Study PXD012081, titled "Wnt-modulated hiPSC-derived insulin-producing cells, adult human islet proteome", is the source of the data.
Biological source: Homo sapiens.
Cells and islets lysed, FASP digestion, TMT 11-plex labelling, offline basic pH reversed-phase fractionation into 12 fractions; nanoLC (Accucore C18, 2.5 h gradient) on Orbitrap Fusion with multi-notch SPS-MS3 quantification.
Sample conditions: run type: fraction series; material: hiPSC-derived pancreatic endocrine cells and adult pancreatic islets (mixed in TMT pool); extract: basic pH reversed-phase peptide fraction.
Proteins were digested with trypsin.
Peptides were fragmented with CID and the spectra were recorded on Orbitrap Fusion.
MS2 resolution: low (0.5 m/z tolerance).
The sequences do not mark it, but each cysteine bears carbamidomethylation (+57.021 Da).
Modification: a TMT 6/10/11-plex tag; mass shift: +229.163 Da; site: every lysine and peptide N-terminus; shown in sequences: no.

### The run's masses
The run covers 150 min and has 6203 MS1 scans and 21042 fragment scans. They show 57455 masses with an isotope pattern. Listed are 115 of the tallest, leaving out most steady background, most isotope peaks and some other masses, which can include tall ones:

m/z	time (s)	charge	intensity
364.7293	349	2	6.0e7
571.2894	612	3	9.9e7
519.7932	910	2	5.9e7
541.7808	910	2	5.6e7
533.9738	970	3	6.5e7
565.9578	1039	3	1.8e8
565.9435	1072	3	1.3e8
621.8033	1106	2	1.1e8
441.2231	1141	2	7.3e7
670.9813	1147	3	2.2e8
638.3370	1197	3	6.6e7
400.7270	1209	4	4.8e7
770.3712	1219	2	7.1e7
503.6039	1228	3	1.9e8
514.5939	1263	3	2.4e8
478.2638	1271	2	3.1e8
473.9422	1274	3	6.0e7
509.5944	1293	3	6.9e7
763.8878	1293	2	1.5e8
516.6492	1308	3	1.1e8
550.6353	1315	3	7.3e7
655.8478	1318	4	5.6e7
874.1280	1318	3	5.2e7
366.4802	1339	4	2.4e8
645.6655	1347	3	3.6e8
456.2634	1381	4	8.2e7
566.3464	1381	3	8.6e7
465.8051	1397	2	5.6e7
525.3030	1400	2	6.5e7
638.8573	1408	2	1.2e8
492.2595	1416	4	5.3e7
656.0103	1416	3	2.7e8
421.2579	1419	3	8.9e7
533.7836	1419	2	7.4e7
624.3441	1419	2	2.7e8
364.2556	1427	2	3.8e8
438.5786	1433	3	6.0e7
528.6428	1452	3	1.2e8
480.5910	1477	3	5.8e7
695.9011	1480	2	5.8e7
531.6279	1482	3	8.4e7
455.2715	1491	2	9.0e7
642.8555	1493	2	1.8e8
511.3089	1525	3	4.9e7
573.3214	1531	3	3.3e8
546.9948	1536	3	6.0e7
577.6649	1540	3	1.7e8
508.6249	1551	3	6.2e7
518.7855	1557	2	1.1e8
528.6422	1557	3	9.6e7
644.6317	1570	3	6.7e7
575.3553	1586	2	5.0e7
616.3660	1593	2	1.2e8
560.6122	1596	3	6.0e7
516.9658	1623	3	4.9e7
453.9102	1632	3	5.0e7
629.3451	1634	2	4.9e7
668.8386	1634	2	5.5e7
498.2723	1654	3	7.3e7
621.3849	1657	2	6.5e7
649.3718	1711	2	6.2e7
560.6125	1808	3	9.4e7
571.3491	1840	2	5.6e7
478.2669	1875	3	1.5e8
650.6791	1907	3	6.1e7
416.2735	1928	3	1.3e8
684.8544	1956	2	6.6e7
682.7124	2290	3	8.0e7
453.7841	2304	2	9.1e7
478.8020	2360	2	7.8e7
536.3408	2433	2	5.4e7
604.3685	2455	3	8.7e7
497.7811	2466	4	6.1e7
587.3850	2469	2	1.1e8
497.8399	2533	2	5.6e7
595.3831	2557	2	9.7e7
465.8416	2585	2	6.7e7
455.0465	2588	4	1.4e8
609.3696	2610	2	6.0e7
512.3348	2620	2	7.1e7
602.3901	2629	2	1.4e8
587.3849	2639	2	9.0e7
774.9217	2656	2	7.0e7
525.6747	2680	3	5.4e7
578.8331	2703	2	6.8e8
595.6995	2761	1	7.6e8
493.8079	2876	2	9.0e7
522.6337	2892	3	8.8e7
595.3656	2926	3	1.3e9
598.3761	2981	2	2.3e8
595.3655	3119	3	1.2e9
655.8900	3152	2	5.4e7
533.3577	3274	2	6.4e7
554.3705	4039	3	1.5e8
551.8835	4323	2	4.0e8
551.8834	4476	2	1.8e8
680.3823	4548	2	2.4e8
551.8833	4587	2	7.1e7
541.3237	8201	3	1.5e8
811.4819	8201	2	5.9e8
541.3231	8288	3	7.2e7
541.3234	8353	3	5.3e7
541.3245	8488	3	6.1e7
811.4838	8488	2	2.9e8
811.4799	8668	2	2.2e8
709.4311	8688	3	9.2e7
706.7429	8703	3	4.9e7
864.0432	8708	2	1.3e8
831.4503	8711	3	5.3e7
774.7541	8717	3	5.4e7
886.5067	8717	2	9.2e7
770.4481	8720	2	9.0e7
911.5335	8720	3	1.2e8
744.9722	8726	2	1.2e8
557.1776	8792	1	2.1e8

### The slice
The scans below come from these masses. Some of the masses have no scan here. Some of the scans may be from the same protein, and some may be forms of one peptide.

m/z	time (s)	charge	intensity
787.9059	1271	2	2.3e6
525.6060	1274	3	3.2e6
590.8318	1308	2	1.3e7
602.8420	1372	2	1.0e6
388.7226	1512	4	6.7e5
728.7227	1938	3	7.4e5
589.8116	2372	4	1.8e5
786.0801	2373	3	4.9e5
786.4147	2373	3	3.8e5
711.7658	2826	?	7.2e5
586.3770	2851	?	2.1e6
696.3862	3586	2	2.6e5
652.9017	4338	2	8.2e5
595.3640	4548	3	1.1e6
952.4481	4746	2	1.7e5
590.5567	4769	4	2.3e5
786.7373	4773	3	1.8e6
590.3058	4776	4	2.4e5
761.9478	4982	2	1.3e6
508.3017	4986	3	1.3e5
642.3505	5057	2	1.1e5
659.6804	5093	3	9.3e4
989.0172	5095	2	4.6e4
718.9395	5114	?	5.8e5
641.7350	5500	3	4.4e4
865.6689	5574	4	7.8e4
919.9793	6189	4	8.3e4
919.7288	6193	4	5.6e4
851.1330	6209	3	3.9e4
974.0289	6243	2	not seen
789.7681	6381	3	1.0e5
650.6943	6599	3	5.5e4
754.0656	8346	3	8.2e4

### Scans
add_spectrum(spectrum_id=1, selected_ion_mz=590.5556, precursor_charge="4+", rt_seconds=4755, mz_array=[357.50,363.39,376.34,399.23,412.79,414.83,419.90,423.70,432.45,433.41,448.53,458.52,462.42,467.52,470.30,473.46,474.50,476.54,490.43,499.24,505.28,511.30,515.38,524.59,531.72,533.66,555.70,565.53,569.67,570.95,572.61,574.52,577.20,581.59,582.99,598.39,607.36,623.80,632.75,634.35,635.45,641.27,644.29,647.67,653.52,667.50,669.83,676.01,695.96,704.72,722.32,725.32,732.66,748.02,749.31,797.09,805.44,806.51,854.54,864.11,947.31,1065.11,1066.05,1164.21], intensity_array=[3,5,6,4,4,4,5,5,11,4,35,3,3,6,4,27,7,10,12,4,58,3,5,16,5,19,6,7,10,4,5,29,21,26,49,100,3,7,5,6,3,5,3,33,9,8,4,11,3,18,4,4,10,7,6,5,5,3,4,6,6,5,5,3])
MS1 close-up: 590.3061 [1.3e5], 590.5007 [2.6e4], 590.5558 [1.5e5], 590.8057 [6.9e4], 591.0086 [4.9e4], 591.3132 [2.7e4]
Fragment matches:
376.34 → y(1)
448.53 → y(6)++
473.46 → y(2)
474.50 → y(2) M+1
476.54 → b(7)++
505.28 → a(3)
515.38 → b(3)-H2O
524.59 → b(8)-H2O++
533.66 → b(8)++
582.99 → b(9)++
634.35 → b(4)
635.45 → b(4) M+1
647.67 → y(9)++
676.01 → b(10)++
704.72 → y(10)++
732.66 → b(11)++
748.02 → y(11)++
749.31 → b(5)
Ranked matches:
1. ESSTDDSNVWIGLHDPK picked at isotope +1 [high, 99%]

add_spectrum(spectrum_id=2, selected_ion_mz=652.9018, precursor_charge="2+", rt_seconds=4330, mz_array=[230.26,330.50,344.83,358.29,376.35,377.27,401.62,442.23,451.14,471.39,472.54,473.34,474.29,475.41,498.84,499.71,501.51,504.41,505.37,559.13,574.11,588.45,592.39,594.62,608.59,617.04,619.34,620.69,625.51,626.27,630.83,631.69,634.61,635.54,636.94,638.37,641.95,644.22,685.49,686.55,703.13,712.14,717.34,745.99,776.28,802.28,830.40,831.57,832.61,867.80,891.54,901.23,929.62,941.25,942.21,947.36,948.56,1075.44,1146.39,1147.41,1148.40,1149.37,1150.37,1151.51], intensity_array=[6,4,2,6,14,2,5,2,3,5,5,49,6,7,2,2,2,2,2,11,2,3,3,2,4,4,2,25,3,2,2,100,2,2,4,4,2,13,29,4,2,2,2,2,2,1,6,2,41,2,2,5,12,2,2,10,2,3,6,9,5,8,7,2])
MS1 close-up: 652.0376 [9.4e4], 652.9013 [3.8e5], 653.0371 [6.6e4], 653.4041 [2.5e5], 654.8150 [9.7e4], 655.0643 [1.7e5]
Fragment matches:
376.35 → y(1)
377.27 → y(1) M+1
473.34 → b(2)
474.29 → b(2) M+1
475.41 → y(2)
588.45 → y(3)
592.39 → a(3)
644.22 → precursor-H2O++
685.49 → y(4)
686.55 → y(4) M+1
830.40 → b(5)
831.57 → b(5) M+1
832.61 → y(5)
929.62 → b(6)
Ranked matches:
1. QDFPLVK [high, 99%]

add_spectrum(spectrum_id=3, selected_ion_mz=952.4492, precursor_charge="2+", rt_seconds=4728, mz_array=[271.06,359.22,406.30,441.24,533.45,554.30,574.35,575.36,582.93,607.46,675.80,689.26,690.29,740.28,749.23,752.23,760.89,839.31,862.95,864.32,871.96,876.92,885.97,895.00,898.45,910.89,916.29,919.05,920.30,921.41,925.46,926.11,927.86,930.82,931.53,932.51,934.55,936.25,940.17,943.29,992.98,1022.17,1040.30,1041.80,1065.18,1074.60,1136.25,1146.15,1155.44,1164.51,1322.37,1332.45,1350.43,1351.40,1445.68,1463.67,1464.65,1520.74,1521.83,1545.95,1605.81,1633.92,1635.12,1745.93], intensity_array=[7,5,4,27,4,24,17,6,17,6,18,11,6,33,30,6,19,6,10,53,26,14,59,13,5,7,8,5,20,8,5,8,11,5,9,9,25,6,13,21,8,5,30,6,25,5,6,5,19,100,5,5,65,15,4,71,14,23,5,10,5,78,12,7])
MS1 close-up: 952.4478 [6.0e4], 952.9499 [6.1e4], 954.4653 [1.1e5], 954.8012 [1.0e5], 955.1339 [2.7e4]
Fragment matches:
271.06 → y(2)
359.22 → b(1)
441.24 → y(4)
554.30 → y(5)
740.28 → y(6)
749.23 → b(5)
839.31 → y(7)
864.32 → b(6)
885.97 → b(14)++
943.29 → precursor-H2O++
1040.30 → y(9)
1065.18 → b(8)
1155.44 → y(10)
1164.51 → b(9)
1332.45 → b(10)-H2O
1350.43 → b(10)
1351.40 → b(10) M+1
1445.68 → b(11)-H2O
1463.67 → b(11)
1464.65 → b(11) M+1
1520.74 → b(12)
1521.83 → b(12) M+1
1605.81 → a(13)
1633.92 → b(13)
Ranked matches:
1. ESSTDDSNVWIGLHD [high, 99%]

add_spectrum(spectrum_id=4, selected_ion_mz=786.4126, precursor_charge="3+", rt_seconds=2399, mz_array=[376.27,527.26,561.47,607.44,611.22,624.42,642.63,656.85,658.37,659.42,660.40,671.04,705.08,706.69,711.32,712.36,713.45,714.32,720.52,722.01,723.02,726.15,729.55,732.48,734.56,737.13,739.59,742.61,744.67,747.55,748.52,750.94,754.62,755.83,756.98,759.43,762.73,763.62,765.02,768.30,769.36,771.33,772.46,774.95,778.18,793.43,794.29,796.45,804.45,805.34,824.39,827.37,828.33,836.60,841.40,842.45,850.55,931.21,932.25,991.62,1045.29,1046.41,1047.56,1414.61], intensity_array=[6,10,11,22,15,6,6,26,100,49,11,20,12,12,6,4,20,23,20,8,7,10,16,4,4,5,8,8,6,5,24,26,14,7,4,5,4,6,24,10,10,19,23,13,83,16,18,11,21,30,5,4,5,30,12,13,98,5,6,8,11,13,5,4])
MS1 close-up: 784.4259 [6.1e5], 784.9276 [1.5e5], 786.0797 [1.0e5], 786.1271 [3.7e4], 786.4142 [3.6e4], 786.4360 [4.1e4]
Fragment matches:
376.27 → y(1)
527.26 → b(8)++
561.47 → y(3)
607.44 → b(9)++
624.42 → b(4)
656.85 → b(10)++
658.37 → y(4)
659.42 → y(4) M+1
705.08 → b(11)-H2O++
711.32 → b(5)
714.32 → b(11)++
771.33 → y(5)
794.29 → b(12)++
796.45 → a(6)
824.39 → b(6)
841.40 → b(13)-H2O++
850.55 → b(13)++
991.62 → b(16)++
Ranked matches:
1. AVSHSLNN(+0.98)CVNCLPGQK [low, 50%]
2. AVSHSLN(+0.98)NCVNCLPGQK [low, 45%]
Too few site-determining ions to place the modification firmly.

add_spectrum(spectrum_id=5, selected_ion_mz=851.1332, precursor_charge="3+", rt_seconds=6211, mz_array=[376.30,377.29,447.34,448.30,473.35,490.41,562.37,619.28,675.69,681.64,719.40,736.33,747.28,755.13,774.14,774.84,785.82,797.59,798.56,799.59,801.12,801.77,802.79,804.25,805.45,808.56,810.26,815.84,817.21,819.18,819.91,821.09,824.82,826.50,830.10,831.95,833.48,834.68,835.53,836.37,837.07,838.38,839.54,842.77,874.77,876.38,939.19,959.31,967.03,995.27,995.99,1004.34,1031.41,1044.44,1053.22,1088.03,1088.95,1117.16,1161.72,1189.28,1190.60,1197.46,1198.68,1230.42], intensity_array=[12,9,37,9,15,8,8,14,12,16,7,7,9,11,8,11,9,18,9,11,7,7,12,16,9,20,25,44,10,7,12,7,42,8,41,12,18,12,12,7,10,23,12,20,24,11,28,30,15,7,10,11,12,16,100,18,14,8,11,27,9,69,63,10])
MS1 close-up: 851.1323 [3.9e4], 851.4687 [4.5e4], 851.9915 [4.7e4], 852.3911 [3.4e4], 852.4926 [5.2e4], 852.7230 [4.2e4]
Fragment matches:
376.30 → y(1)
447.34 → y(2)
448.30 → y(2) M+1
490.41 → b(2)
562.37 → y(3)
619.28 → b(3)
681.64 → y(8)++
719.40 → a(4)
747.28 → b(4)
774.84 → b(9)++
801.12 → b(10)-H2O++
802.79 → y(10)++
804.25 → y(5)
805.45 → y(5) M+1
810.26 → b(10)++
838.38 → y(11)++
874.77 → b(11)++
876.38 → b(5)
939.19 → b(12)++
967.03 → y(13)++
995.99 → b(13)++
1004.34 → y(7)
1031.41 → y(14)++
1053.22 → b(14)++
1088.03 → y(15)++
1190.60 → b(8)
Ranked matches:
1. FIEQEANEKAEEIDAK [high, 99%]

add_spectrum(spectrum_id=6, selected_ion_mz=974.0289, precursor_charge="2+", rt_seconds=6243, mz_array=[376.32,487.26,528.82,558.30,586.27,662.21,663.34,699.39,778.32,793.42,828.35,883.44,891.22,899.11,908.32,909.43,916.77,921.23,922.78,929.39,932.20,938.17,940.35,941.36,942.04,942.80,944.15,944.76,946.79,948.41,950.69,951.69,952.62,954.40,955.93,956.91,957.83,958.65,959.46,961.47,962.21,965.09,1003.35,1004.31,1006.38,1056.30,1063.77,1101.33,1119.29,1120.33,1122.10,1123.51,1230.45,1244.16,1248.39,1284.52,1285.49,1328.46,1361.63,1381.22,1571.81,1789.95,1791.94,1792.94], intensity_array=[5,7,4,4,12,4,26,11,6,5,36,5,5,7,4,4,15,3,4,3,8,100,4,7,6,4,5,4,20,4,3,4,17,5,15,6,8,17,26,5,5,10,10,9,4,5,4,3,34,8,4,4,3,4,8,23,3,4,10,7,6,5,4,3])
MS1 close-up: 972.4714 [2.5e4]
Fragment matches:
376.32 → y(1)
558.30 → a(3)
586.27 → b(3)
663.34 → y(4)
699.39 → b(4)
778.32 → y(5)
828.35 → b(5)
908.32 → b(6)-NH3
965.09 → precursor-H2O++
1119.29 → y(8)
1120.33 → y(8) M+1
1230.45 → y(9)-H2O
1248.39 → y(9)
1284.52 → b(9)
1285.49 → b(9) M+1
1361.63 → y(10)
Ranked matches:
1. EQVLEPMLN(+0.98)GTEK [high, 99%]

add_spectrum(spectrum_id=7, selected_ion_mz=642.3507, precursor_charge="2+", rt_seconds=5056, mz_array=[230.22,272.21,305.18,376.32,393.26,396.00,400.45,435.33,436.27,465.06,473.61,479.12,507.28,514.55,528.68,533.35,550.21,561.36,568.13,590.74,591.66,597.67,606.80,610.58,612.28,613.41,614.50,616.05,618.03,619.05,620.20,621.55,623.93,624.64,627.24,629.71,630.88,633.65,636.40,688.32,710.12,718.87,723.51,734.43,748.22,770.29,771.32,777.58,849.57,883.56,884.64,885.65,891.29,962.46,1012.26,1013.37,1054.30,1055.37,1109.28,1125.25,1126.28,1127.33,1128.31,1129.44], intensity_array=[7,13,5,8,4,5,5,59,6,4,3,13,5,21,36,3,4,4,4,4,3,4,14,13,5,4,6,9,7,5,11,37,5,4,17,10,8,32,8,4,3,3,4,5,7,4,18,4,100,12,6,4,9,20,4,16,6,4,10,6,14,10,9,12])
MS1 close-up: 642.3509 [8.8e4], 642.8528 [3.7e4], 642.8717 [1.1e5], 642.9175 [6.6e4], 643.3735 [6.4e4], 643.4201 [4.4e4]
Fragment matches:
305.18 → y(2)-NH3
393.26 → b(1)
435.33 → y(3)
436.27 → y(3) M+1
479.12 → a(2)
507.28 → b(2)
533.35 → y(4)-NH3
550.21 → y(4)
621.55 → b(3)
633.65 → precursor-H2O++
734.43 → b(4)
777.58 → y(6)
849.57 → b(5)
891.29 → y(7)
962.46 → b(6)
Ranked matches:
1. YNNLDLFR [high, 99%]

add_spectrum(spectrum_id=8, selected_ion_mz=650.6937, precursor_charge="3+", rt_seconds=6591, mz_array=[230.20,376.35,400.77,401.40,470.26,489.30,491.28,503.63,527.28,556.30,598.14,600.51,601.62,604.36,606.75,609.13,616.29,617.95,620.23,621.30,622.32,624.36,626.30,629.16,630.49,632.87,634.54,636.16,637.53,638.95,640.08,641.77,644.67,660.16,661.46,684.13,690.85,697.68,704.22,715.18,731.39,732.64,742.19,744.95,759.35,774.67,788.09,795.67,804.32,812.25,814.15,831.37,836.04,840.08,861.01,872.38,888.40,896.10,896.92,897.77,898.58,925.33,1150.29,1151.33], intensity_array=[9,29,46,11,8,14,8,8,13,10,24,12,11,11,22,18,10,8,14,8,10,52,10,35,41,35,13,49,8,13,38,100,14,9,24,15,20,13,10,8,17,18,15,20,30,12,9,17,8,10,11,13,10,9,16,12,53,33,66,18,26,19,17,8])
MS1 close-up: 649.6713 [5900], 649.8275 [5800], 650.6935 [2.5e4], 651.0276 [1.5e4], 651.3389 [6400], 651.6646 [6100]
Fragment matches:
400.77 → y(6)++
556.30 → y(4)-NH3
744.95 → y(12)++ or b(11)-H2O++
759.35 → b(5)
795.67 → y(13)++
872.38 → b(6)
888.40 → b(13)++
Ranked matches:
1. MTPTVLYDVQELRR [high, 99%]

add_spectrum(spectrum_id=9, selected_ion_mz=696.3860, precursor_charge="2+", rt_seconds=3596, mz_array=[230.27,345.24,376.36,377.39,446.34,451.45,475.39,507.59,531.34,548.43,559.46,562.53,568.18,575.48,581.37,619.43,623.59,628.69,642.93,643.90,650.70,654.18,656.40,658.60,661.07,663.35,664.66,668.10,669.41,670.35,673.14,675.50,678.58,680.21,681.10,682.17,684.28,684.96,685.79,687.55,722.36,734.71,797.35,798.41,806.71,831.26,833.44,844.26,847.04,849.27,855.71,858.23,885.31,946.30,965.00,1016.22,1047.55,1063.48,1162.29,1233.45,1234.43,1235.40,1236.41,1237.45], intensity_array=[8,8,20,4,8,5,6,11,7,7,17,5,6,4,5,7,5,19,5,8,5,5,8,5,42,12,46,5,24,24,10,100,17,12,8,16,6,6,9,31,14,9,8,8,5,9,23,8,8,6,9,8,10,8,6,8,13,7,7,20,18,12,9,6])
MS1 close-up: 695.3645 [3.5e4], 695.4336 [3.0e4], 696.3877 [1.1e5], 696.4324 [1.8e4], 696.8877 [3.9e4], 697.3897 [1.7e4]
Fragment matches:
345.24 → b(1)
376.36 → y(1)
377.39 → y(1) M+1
446.34 → b(2)
531.34 → a(3)
559.46 → b(3)
687.55 → precursor-H2O++
722.36 → b(4)
833.44 → y(4)
885.31 → b(5)
946.30 → y(5)
1047.55 → y(6)
Ranked matches:
1. DTLYYMK [high, 99%]

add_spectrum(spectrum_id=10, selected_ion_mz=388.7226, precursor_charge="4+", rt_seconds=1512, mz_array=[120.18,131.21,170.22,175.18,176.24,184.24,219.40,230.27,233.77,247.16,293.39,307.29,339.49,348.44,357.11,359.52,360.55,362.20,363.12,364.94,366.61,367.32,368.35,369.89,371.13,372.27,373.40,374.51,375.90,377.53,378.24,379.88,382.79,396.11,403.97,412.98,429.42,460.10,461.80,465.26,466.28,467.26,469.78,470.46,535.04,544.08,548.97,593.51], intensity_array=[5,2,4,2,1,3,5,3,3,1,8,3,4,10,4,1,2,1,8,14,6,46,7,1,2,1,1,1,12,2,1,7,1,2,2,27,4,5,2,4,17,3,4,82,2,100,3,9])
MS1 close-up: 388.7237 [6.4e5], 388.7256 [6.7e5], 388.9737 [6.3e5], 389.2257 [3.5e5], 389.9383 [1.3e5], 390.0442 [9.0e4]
Fragment matches:
120.18 → Imm-F
348.44 → y(3)++
363.12 → y(6)+++
364.94 → b(4)++
367.32 → b(1)
368.35 → b(1) M+1
412.98 → y(4)++
429.42 → b(5)++
466.28 → b(2)
467.26 → b(2) M+1
470.46 → y(5)++
544.08 → y(6)++
593.51 → y(7)++
Ranked matches:
1. HVFDEYKR [high, 99%]

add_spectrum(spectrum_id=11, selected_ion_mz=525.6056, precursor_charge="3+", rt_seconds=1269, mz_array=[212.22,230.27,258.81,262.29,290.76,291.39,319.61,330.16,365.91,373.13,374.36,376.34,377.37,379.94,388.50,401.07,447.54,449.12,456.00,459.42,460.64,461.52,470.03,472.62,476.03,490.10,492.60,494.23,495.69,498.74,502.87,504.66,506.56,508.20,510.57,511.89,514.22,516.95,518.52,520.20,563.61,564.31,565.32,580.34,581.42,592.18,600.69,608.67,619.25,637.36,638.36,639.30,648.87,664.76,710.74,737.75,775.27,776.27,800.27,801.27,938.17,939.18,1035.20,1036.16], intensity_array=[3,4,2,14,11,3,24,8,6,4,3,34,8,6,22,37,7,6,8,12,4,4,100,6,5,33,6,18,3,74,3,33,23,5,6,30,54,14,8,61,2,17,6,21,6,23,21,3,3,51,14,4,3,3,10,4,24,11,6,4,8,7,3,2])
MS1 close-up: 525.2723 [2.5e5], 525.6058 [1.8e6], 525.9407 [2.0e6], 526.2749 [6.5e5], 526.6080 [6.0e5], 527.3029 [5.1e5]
Fragment matches:
262.29 → y(2)++
290.76 → y(3)++
376.34 → y(1)
377.37 → y(1) M+1
388.50 → b(5)++
401.07 → y(5)++
470.03 → b(6)++
498.74 → b(7)++
506.56 → y(7)++
564.31 → b(3)
565.32 → b(3) M+1
580.34 → y(3)
581.42 → y(3) M+1
592.18 → y(9)++
600.69 → b(9)++
637.36 → y(4)
638.36 → y(4) M+1
775.27 → b(5)
776.27 → b(5) M+1
Ranked matches:
1. YGNPNYGGM(+15.99)K [high, 99%]

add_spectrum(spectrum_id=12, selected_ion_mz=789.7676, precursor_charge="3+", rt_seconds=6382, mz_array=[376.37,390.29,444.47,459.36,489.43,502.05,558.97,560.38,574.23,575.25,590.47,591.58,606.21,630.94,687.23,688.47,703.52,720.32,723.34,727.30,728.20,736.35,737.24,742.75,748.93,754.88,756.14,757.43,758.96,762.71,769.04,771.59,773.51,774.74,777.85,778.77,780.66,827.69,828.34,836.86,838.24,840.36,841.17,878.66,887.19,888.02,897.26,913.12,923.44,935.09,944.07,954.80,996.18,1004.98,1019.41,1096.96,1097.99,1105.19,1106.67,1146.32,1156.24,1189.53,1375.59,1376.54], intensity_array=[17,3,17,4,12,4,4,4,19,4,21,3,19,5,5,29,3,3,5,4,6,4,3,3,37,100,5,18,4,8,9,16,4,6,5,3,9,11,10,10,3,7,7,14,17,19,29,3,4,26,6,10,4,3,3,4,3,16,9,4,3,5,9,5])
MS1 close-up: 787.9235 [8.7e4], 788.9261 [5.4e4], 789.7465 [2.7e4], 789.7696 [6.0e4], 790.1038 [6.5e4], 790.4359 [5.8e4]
Fragment matches: -
Ranked matches: none found

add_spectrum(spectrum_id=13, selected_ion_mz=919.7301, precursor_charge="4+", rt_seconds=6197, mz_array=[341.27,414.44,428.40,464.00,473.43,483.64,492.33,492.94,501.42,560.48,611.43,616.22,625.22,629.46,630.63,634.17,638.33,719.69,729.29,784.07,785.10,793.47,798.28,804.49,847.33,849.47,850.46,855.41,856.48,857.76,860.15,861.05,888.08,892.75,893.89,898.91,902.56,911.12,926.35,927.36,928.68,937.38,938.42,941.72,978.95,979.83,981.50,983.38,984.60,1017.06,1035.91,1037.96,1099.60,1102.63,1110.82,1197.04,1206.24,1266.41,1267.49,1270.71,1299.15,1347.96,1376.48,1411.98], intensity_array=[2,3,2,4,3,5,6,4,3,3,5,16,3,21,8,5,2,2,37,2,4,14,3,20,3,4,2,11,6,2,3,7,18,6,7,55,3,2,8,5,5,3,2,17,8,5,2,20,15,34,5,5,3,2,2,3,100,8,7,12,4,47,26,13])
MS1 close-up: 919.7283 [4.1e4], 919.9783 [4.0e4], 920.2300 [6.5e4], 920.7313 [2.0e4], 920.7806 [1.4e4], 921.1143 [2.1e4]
Fragment matches:
616.22 → y(13)++
629.46 → b(4)
630.63 → b(4) M+1
729.29 → y(15)++
849.47 → y(17)++
855.41 → b(6)
856.48 → b(6) M+1
898.91 → y(27)+++
926.35 → b(7)
927.36 → b(7) M+1
937.38 → b(17)-H2O++
978.95 → y(20)++
983.38 → b(8)
1099.60 → y(22)++
1266.41 → b(11)
1267.49 → b(11) M+1
Ranked matches:
1. ALSQPEAGPGEPDQLTASLQPEPPAPARPSAGGPR [high, 99%]

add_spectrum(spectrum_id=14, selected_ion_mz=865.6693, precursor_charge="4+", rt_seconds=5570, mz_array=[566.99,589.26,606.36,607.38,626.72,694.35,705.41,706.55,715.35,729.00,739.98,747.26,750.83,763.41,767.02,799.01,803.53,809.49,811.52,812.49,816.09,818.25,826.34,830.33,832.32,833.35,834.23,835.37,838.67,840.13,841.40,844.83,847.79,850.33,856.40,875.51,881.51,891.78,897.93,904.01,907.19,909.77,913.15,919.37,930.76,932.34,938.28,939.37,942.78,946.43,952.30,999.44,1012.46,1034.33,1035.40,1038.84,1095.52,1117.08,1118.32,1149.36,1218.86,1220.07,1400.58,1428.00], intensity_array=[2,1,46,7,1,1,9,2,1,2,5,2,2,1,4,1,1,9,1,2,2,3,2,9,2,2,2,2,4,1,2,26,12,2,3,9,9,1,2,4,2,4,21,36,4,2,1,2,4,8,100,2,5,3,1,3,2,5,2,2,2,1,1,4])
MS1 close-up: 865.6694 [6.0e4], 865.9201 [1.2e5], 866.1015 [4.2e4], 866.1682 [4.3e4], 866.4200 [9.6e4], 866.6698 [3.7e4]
Fragment matches:
606.36 → y(5)
607.38 → y(5) M+1
705.41 → y(6)
706.55 → y(6) M+1
809.49 → b(15)+++
818.25 → y(7)
847.79 → b(16)+++
875.51 → b(17)-H2O+++
881.51 → b(17)+++
913.15 → b(18)-H2O+++
919.37 → y(8)
932.34 → b(4)
952.30 → b(19)+++
1012.46 → b(12)++
1034.33 → y(9)
1035.40 → y(9) M+1
Ranked matches:
1. M(+15.99)KPTHTM(+15.99)VNCWFCNQDTLVPYGNR [high, 98%]

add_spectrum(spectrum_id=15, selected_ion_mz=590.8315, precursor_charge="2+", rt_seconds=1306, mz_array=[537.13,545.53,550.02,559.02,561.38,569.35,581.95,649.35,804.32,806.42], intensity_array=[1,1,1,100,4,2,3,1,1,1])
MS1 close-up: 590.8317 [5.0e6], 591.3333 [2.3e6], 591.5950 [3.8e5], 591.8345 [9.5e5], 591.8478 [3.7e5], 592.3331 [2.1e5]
Fragment matches:
581.95 → precursor-H2O++
Ranked matches:
1. M(+15.99)SAATVLSR [fairly high, 90%]

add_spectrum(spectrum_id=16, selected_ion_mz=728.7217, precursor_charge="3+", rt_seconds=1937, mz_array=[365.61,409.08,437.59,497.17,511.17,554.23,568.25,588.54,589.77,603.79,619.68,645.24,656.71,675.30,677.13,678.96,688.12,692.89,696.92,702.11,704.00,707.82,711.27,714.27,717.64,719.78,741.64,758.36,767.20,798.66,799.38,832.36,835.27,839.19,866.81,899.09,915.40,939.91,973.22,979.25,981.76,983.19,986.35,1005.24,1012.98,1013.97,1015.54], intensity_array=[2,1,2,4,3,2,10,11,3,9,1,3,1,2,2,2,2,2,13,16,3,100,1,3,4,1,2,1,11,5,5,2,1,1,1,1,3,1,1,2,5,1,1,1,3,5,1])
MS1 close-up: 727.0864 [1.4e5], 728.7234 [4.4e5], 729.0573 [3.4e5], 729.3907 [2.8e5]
Fragment matches:
568.25 → b(7)++
588.54 → y(5)
603.79 → b(8)++
677.13 → b(9)++
832.36 → y(7)
Ranked matches:
1. KAASGFNAM(+15.99)EDAQTLR [high, 99%]

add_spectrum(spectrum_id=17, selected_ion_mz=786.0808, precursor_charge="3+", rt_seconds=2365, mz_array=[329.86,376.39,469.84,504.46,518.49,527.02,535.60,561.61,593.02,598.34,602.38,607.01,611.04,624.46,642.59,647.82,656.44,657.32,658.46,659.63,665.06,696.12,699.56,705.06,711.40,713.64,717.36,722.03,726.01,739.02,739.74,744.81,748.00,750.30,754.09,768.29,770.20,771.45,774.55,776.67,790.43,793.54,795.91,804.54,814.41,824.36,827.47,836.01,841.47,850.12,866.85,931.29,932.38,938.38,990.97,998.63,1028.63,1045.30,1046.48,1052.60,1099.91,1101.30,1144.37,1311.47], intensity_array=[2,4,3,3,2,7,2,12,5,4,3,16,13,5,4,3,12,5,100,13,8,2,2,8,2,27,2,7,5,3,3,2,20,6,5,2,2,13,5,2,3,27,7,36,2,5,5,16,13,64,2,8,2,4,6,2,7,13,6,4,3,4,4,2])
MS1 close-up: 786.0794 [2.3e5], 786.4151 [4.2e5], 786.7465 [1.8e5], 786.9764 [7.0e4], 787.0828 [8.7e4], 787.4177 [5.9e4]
Fragment matches:
376.39 → y(1)
504.46 → y(2)
561.61 → y(3)
607.01 → b(9)++
624.46 → b(4)
656.44 → b(10)++
658.46 → y(4)
659.63 → y(4) M+1
711.40 → b(5)
713.64 → b(11)++
771.45 → y(5)
793.54 → b(12)++
824.36 → b(6)
850.12 → b(13)++
866.85 → y(13)++
938.38 → b(7)
990.97 → b(16)++
1045.30 → y(7)
1046.48 → y(7) M+1
1052.60 → b(8)
Ranked matches:
1. AVSHSLNNCVNCLPGQK [high, 99%]

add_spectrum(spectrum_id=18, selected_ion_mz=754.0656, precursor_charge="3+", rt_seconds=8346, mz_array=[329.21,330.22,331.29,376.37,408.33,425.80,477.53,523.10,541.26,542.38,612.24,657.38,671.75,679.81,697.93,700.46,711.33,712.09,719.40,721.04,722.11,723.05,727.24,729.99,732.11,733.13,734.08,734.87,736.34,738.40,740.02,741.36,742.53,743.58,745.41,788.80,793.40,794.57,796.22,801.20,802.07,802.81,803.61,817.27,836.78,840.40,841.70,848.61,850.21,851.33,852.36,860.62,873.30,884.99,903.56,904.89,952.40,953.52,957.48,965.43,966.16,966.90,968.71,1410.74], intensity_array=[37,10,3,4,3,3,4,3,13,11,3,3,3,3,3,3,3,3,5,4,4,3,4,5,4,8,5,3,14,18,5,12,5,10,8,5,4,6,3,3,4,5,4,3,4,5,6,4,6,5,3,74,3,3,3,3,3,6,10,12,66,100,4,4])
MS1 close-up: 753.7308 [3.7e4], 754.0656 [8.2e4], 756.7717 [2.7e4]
Fragment matches:
329.21 → y(3)
541.26 → y(5) or b(3)
612.24 → b(4)
711.33 → b(5)
840.40 → b(6)
850.21 → y(8)
953.52 → b(7)
957.48 → b(16)-H2O++ or b(16)-NH3++
965.43 → y(9)
966.16 → b(16)++
Ranked matches:
1. TPLAVELEVLDGHDPDPGR picked at isotope +1 [fairly high, 90%]

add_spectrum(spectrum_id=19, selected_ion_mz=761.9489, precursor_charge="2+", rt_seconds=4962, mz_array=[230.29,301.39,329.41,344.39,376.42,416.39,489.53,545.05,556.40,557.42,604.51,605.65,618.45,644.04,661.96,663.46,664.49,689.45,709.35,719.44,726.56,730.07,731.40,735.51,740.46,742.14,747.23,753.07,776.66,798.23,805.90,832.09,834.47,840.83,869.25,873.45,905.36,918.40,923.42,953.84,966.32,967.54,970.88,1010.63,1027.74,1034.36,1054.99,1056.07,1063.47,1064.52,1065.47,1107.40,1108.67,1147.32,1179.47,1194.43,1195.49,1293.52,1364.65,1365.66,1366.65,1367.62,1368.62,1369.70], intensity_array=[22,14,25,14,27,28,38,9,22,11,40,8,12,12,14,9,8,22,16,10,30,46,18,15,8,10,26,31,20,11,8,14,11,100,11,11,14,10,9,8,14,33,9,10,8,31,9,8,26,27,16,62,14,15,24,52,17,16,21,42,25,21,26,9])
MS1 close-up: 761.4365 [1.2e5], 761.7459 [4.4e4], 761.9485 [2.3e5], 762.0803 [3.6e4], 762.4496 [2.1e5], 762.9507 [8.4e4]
Fragment matches:
301.39 → a(1)
329.41 → b(1)
376.42 → y(1)
416.39 → b(2)
489.53 → y(2)
618.45 → y(3)
689.45 → y(4)
747.23 → b(5)
753.07 → precursor-H2O++
776.66 → y(5)
834.47 → b(6)
905.36 → b(7)
923.42 → y(6)
1010.63 → y(7)
1034.36 → b(8)
1107.40 → y(8)
1194.43 → y(9)
1195.49 → y(9) M+1
Ranked matches:
1. VSPSFSAELK [high, 99%]

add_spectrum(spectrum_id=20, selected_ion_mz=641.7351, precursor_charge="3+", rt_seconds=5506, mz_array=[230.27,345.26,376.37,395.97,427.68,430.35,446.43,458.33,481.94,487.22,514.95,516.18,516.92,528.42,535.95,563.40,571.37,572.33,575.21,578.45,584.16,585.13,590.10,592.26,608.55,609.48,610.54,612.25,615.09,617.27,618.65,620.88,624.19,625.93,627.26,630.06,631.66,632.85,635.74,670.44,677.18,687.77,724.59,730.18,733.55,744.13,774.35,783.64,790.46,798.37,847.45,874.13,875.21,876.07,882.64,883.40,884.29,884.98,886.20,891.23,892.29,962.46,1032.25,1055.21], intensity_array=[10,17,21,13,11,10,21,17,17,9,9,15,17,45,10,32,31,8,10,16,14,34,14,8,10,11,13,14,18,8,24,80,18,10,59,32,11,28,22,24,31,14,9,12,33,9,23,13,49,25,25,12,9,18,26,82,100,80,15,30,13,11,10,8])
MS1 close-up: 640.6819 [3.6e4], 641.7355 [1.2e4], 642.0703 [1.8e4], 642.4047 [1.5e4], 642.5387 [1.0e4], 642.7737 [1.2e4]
Fragment matches:
345.26 → b(1)
376.37 → y(1)
395.97 → y(3)++
430.35 → a(2)
458.33 → b(2)
481.94 → y(5)++
516.92 → b(7)++
563.40 → y(6)++
571.37 → b(3)
572.33 → b(3) M+1
627.26 → y(7)++
670.44 → b(4)
677.18 → y(8)++
733.55 → y(2)
774.35 → b(10)++
790.46 → y(3) or y(10)++
798.37 → b(5)
962.46 → y(5)
Ranked matches:
1. DLLVQYATGKK [high, 99%]

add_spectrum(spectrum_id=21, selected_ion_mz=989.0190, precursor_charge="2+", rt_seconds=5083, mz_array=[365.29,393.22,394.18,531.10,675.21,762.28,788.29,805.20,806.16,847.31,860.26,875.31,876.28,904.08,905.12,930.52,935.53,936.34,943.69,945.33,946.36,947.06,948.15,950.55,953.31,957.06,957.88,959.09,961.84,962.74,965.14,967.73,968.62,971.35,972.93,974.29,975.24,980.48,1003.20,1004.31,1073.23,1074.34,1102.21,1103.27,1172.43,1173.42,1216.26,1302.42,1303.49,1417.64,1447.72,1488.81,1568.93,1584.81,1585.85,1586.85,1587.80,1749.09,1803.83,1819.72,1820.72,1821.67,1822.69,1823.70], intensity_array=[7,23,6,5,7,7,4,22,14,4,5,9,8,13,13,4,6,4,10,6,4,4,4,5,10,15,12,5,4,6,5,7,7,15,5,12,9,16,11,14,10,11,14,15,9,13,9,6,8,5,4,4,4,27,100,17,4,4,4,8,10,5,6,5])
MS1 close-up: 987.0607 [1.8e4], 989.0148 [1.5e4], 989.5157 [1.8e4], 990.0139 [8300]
Fragment matches:
393.22 → b(1)
394.18 → b(1) M+1
531.10 → y(4)
675.21 → b(4)
762.28 → b(5)
805.20 → y(7)
806.16 → y(7) M+1
847.31 → a(6)
875.31 → b(6)
904.08 → y(8)
974.29 → b(7)
975.24 → b(7) M+1
1003.20 → y(9)
1073.23 → b(8)
1102.21 → y(10)
1172.43 → b(9)
1302.42 → y(12)
1584.81 → y(15)
Ranked matches:
1. YPANSIVVVGGCPVCR [high, 99%]

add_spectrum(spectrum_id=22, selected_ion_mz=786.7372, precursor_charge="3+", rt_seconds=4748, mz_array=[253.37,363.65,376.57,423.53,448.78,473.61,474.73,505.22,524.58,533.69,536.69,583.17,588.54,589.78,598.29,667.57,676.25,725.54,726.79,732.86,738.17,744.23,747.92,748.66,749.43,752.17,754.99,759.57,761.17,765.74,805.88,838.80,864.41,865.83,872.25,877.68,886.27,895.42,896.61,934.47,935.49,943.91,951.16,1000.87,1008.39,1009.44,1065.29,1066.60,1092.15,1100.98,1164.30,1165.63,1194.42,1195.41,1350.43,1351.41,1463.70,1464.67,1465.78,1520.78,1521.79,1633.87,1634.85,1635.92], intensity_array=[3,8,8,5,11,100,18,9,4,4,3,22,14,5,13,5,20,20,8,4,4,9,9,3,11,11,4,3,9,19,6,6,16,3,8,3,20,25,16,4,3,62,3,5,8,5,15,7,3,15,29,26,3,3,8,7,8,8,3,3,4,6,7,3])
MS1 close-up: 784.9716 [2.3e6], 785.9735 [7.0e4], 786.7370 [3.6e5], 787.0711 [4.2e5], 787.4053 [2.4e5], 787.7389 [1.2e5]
Against scan 3, this peptide measures about 454.31 Da heavier. Recurring here: scan 3's b(5), b(6), b(8), b(10), b(11), b(12), b(13) and b(14)++. Moved by the same mass: that scan's y(2) to 725.54 (y(4) here), y(4) to 895.42 (y(6) here), y(5) to 1008.39 (y(7) here).
Fragment matches:
376.57 → y(1)
473.61 → y(2)
474.73 → y(2) M+1
505.22 → a(3) or y(7)++
583.17 → b(9)++
588.54 → y(3)
598.29 → y(8)++
676.25 → b(10)++
725.54 → y(4)
747.92 → y(11)++
749.43 → b(5)
752.17 → b(12)-H2O++
761.17 → b(12)++
864.41 → b(6)
886.27 → b(14)++
895.42 → y(6)
896.61 → y(6) M+1
943.91 → b(15)++
1000.87 → y(16)++
1008.39 → y(7)
1009.44 → y(7) M+1
1065.29 → b(8)
1350.43 → b(10)
1351.41 → b(10) M+1
1463.70 → b(11)
1464.67 → b(11) M+1
1520.78 → b(12)
1521.79 → b(12) M+1
1633.87 → b(13)
1634.85 → b(13) M+1
Ranked matches:
1. ESSTDDSNVWIGLHDPK [high, 99%]

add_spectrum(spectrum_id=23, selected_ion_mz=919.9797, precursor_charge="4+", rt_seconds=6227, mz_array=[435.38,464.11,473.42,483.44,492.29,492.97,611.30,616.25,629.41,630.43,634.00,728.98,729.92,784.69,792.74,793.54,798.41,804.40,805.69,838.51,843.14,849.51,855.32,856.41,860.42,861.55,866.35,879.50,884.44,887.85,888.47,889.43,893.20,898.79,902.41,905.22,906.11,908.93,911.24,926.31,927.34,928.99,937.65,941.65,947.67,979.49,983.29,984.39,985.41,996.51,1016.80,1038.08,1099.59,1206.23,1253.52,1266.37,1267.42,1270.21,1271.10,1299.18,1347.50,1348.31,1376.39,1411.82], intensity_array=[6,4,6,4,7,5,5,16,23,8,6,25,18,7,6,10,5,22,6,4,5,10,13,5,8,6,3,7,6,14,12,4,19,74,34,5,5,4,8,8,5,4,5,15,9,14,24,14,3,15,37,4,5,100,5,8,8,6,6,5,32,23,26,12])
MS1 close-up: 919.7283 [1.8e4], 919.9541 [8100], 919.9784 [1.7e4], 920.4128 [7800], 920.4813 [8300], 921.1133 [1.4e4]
Fragment matches:
611.30 → b(4)-H2O
616.25 → y(13)++
629.41 → b(4)
630.43 → b(4) M+1
728.98 → y(15)++
849.51 → y(17)++
855.32 → b(6)
856.41 → b(6) M+1
893.20 → y(18)++
898.79 → y(27)+++
926.31 → b(7)
927.34 → b(7) M+1
979.49 → y(20)++
983.29 → b(8)
984.39 → b(8) M+1
1016.80 → y(31)+++
1099.59 → y(22)++
1270.21 → y(25)++
1347.50 → y(27)++
Ranked matches:
1. ALSQPEAGPGEPDQLTASLQPEPPAPARPSAGGPR picked at isotope +1 [very low, 35%]
2. ALSQPEAGPGEPDQLTASLQ(+0.98)PEPPAPARPSAGGPR [very low, 35%]
3. ALSQPEAGPGEPDQ(+0.98)LTASLQPEPPAPARPSAGGPR [very low, 15%]

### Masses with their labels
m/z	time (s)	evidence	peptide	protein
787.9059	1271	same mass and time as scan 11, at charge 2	YGNPNYGGM(+15.99)K	NCBP3
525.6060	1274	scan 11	YGNPNYGGM(+15.99)K	NCBP3
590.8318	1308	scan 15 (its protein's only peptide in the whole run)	M(+15.99)SAATVLSR	GATAD2A (rests on one peptide)
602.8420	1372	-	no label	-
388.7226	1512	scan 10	HVFDEYKR	ANXA4
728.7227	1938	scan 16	KAASGFNAM(+15.99)EDAQTLR	ANXA4
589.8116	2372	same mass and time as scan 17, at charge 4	AVSHSLNNCVNCLPGQK	TLN2
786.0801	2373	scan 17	AVSHSLNNCVNCLPGQK	TLN2
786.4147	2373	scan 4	AVSHSLNN(+0.98)CVNCLPGQK (site uncertain)	TLN2
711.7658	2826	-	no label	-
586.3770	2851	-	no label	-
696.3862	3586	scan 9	DTLYYMK	PI4KA
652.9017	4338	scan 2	QDFPLVK	ATP6V1E1
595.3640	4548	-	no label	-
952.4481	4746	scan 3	ESSTDDSNVWIGLHD	REG1B
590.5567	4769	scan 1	ESSTDDSNVWIGLHDPK picked at isotope +1	REG1B
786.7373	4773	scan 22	ESSTDDSNVWIGLHDPK	REG1B
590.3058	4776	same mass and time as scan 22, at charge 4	ESSTDDSNVWIGLHDPK	REG1B
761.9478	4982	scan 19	VSPSFSAELK	ORC2
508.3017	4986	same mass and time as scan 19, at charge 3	VSPSFSAELK	ORC2
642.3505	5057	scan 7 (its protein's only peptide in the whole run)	YNNLDLFR	ZFC3H1 (rests on one peptide)
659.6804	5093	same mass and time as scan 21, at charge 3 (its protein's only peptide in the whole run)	YPANSIVVVGGCPVCR	BRI3 (rests on one peptide)
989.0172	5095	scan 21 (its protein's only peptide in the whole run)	YPANSIVVVGGCPVCR	BRI3 (rests on one peptide)
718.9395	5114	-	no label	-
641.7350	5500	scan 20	DLLVQYATGKK	SDAD1
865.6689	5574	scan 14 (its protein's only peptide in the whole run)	M(+15.99)KPTHTM(+15.99)VNCWFCNQDTLVPYGNR	TMEM201 (rests on one peptide)
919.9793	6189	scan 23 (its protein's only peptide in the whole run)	ALSQPEAGPGEPDQLTASLQPEPPAPARPSAGGPR picked at isotope +1 (only a guess)	AMFR, if the peptide is right (rests on one peptide)
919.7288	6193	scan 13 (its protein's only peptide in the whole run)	ALSQPEAGPGEPDQLTASLQPEPPAPARPSAGGPR	AMFR (rests on one peptide)
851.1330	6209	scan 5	FIEQEANEKAEEIDAK	ATP6V1E1 (or a close relative)
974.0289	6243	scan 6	EQVLEPMLN(+0.98)GTEK	TOP2A
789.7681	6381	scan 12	no label	-
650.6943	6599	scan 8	MTPTVLYDVQELRR	ANXA4
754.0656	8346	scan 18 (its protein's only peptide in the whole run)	TPLAVELEVLDGHDPDPGR picked at isotope +1	ACOT1 (or a close relative) (rests on one peptide)

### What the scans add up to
- Scans 1, 3 and 22: 2 peptides of Lithostathine-1-beta (REG1B, P48304). These scans cover residues 90-106 of its 166 residues.
- Scans 2 and 5: 2 peptides of V-type proton ATPase subunit E 1 (ATP6V1E1, P36543). These scans cover residues 18-33 and 139-145 of its 226 residues. 1 of the peptides could also come from a close relative.
- Scans 8, 10 and 16: 3 peptides of Annexin A4 (ANXA4, P09525). These scans cover residues 9-24, 84-97 and 207-214 of its 319 residues.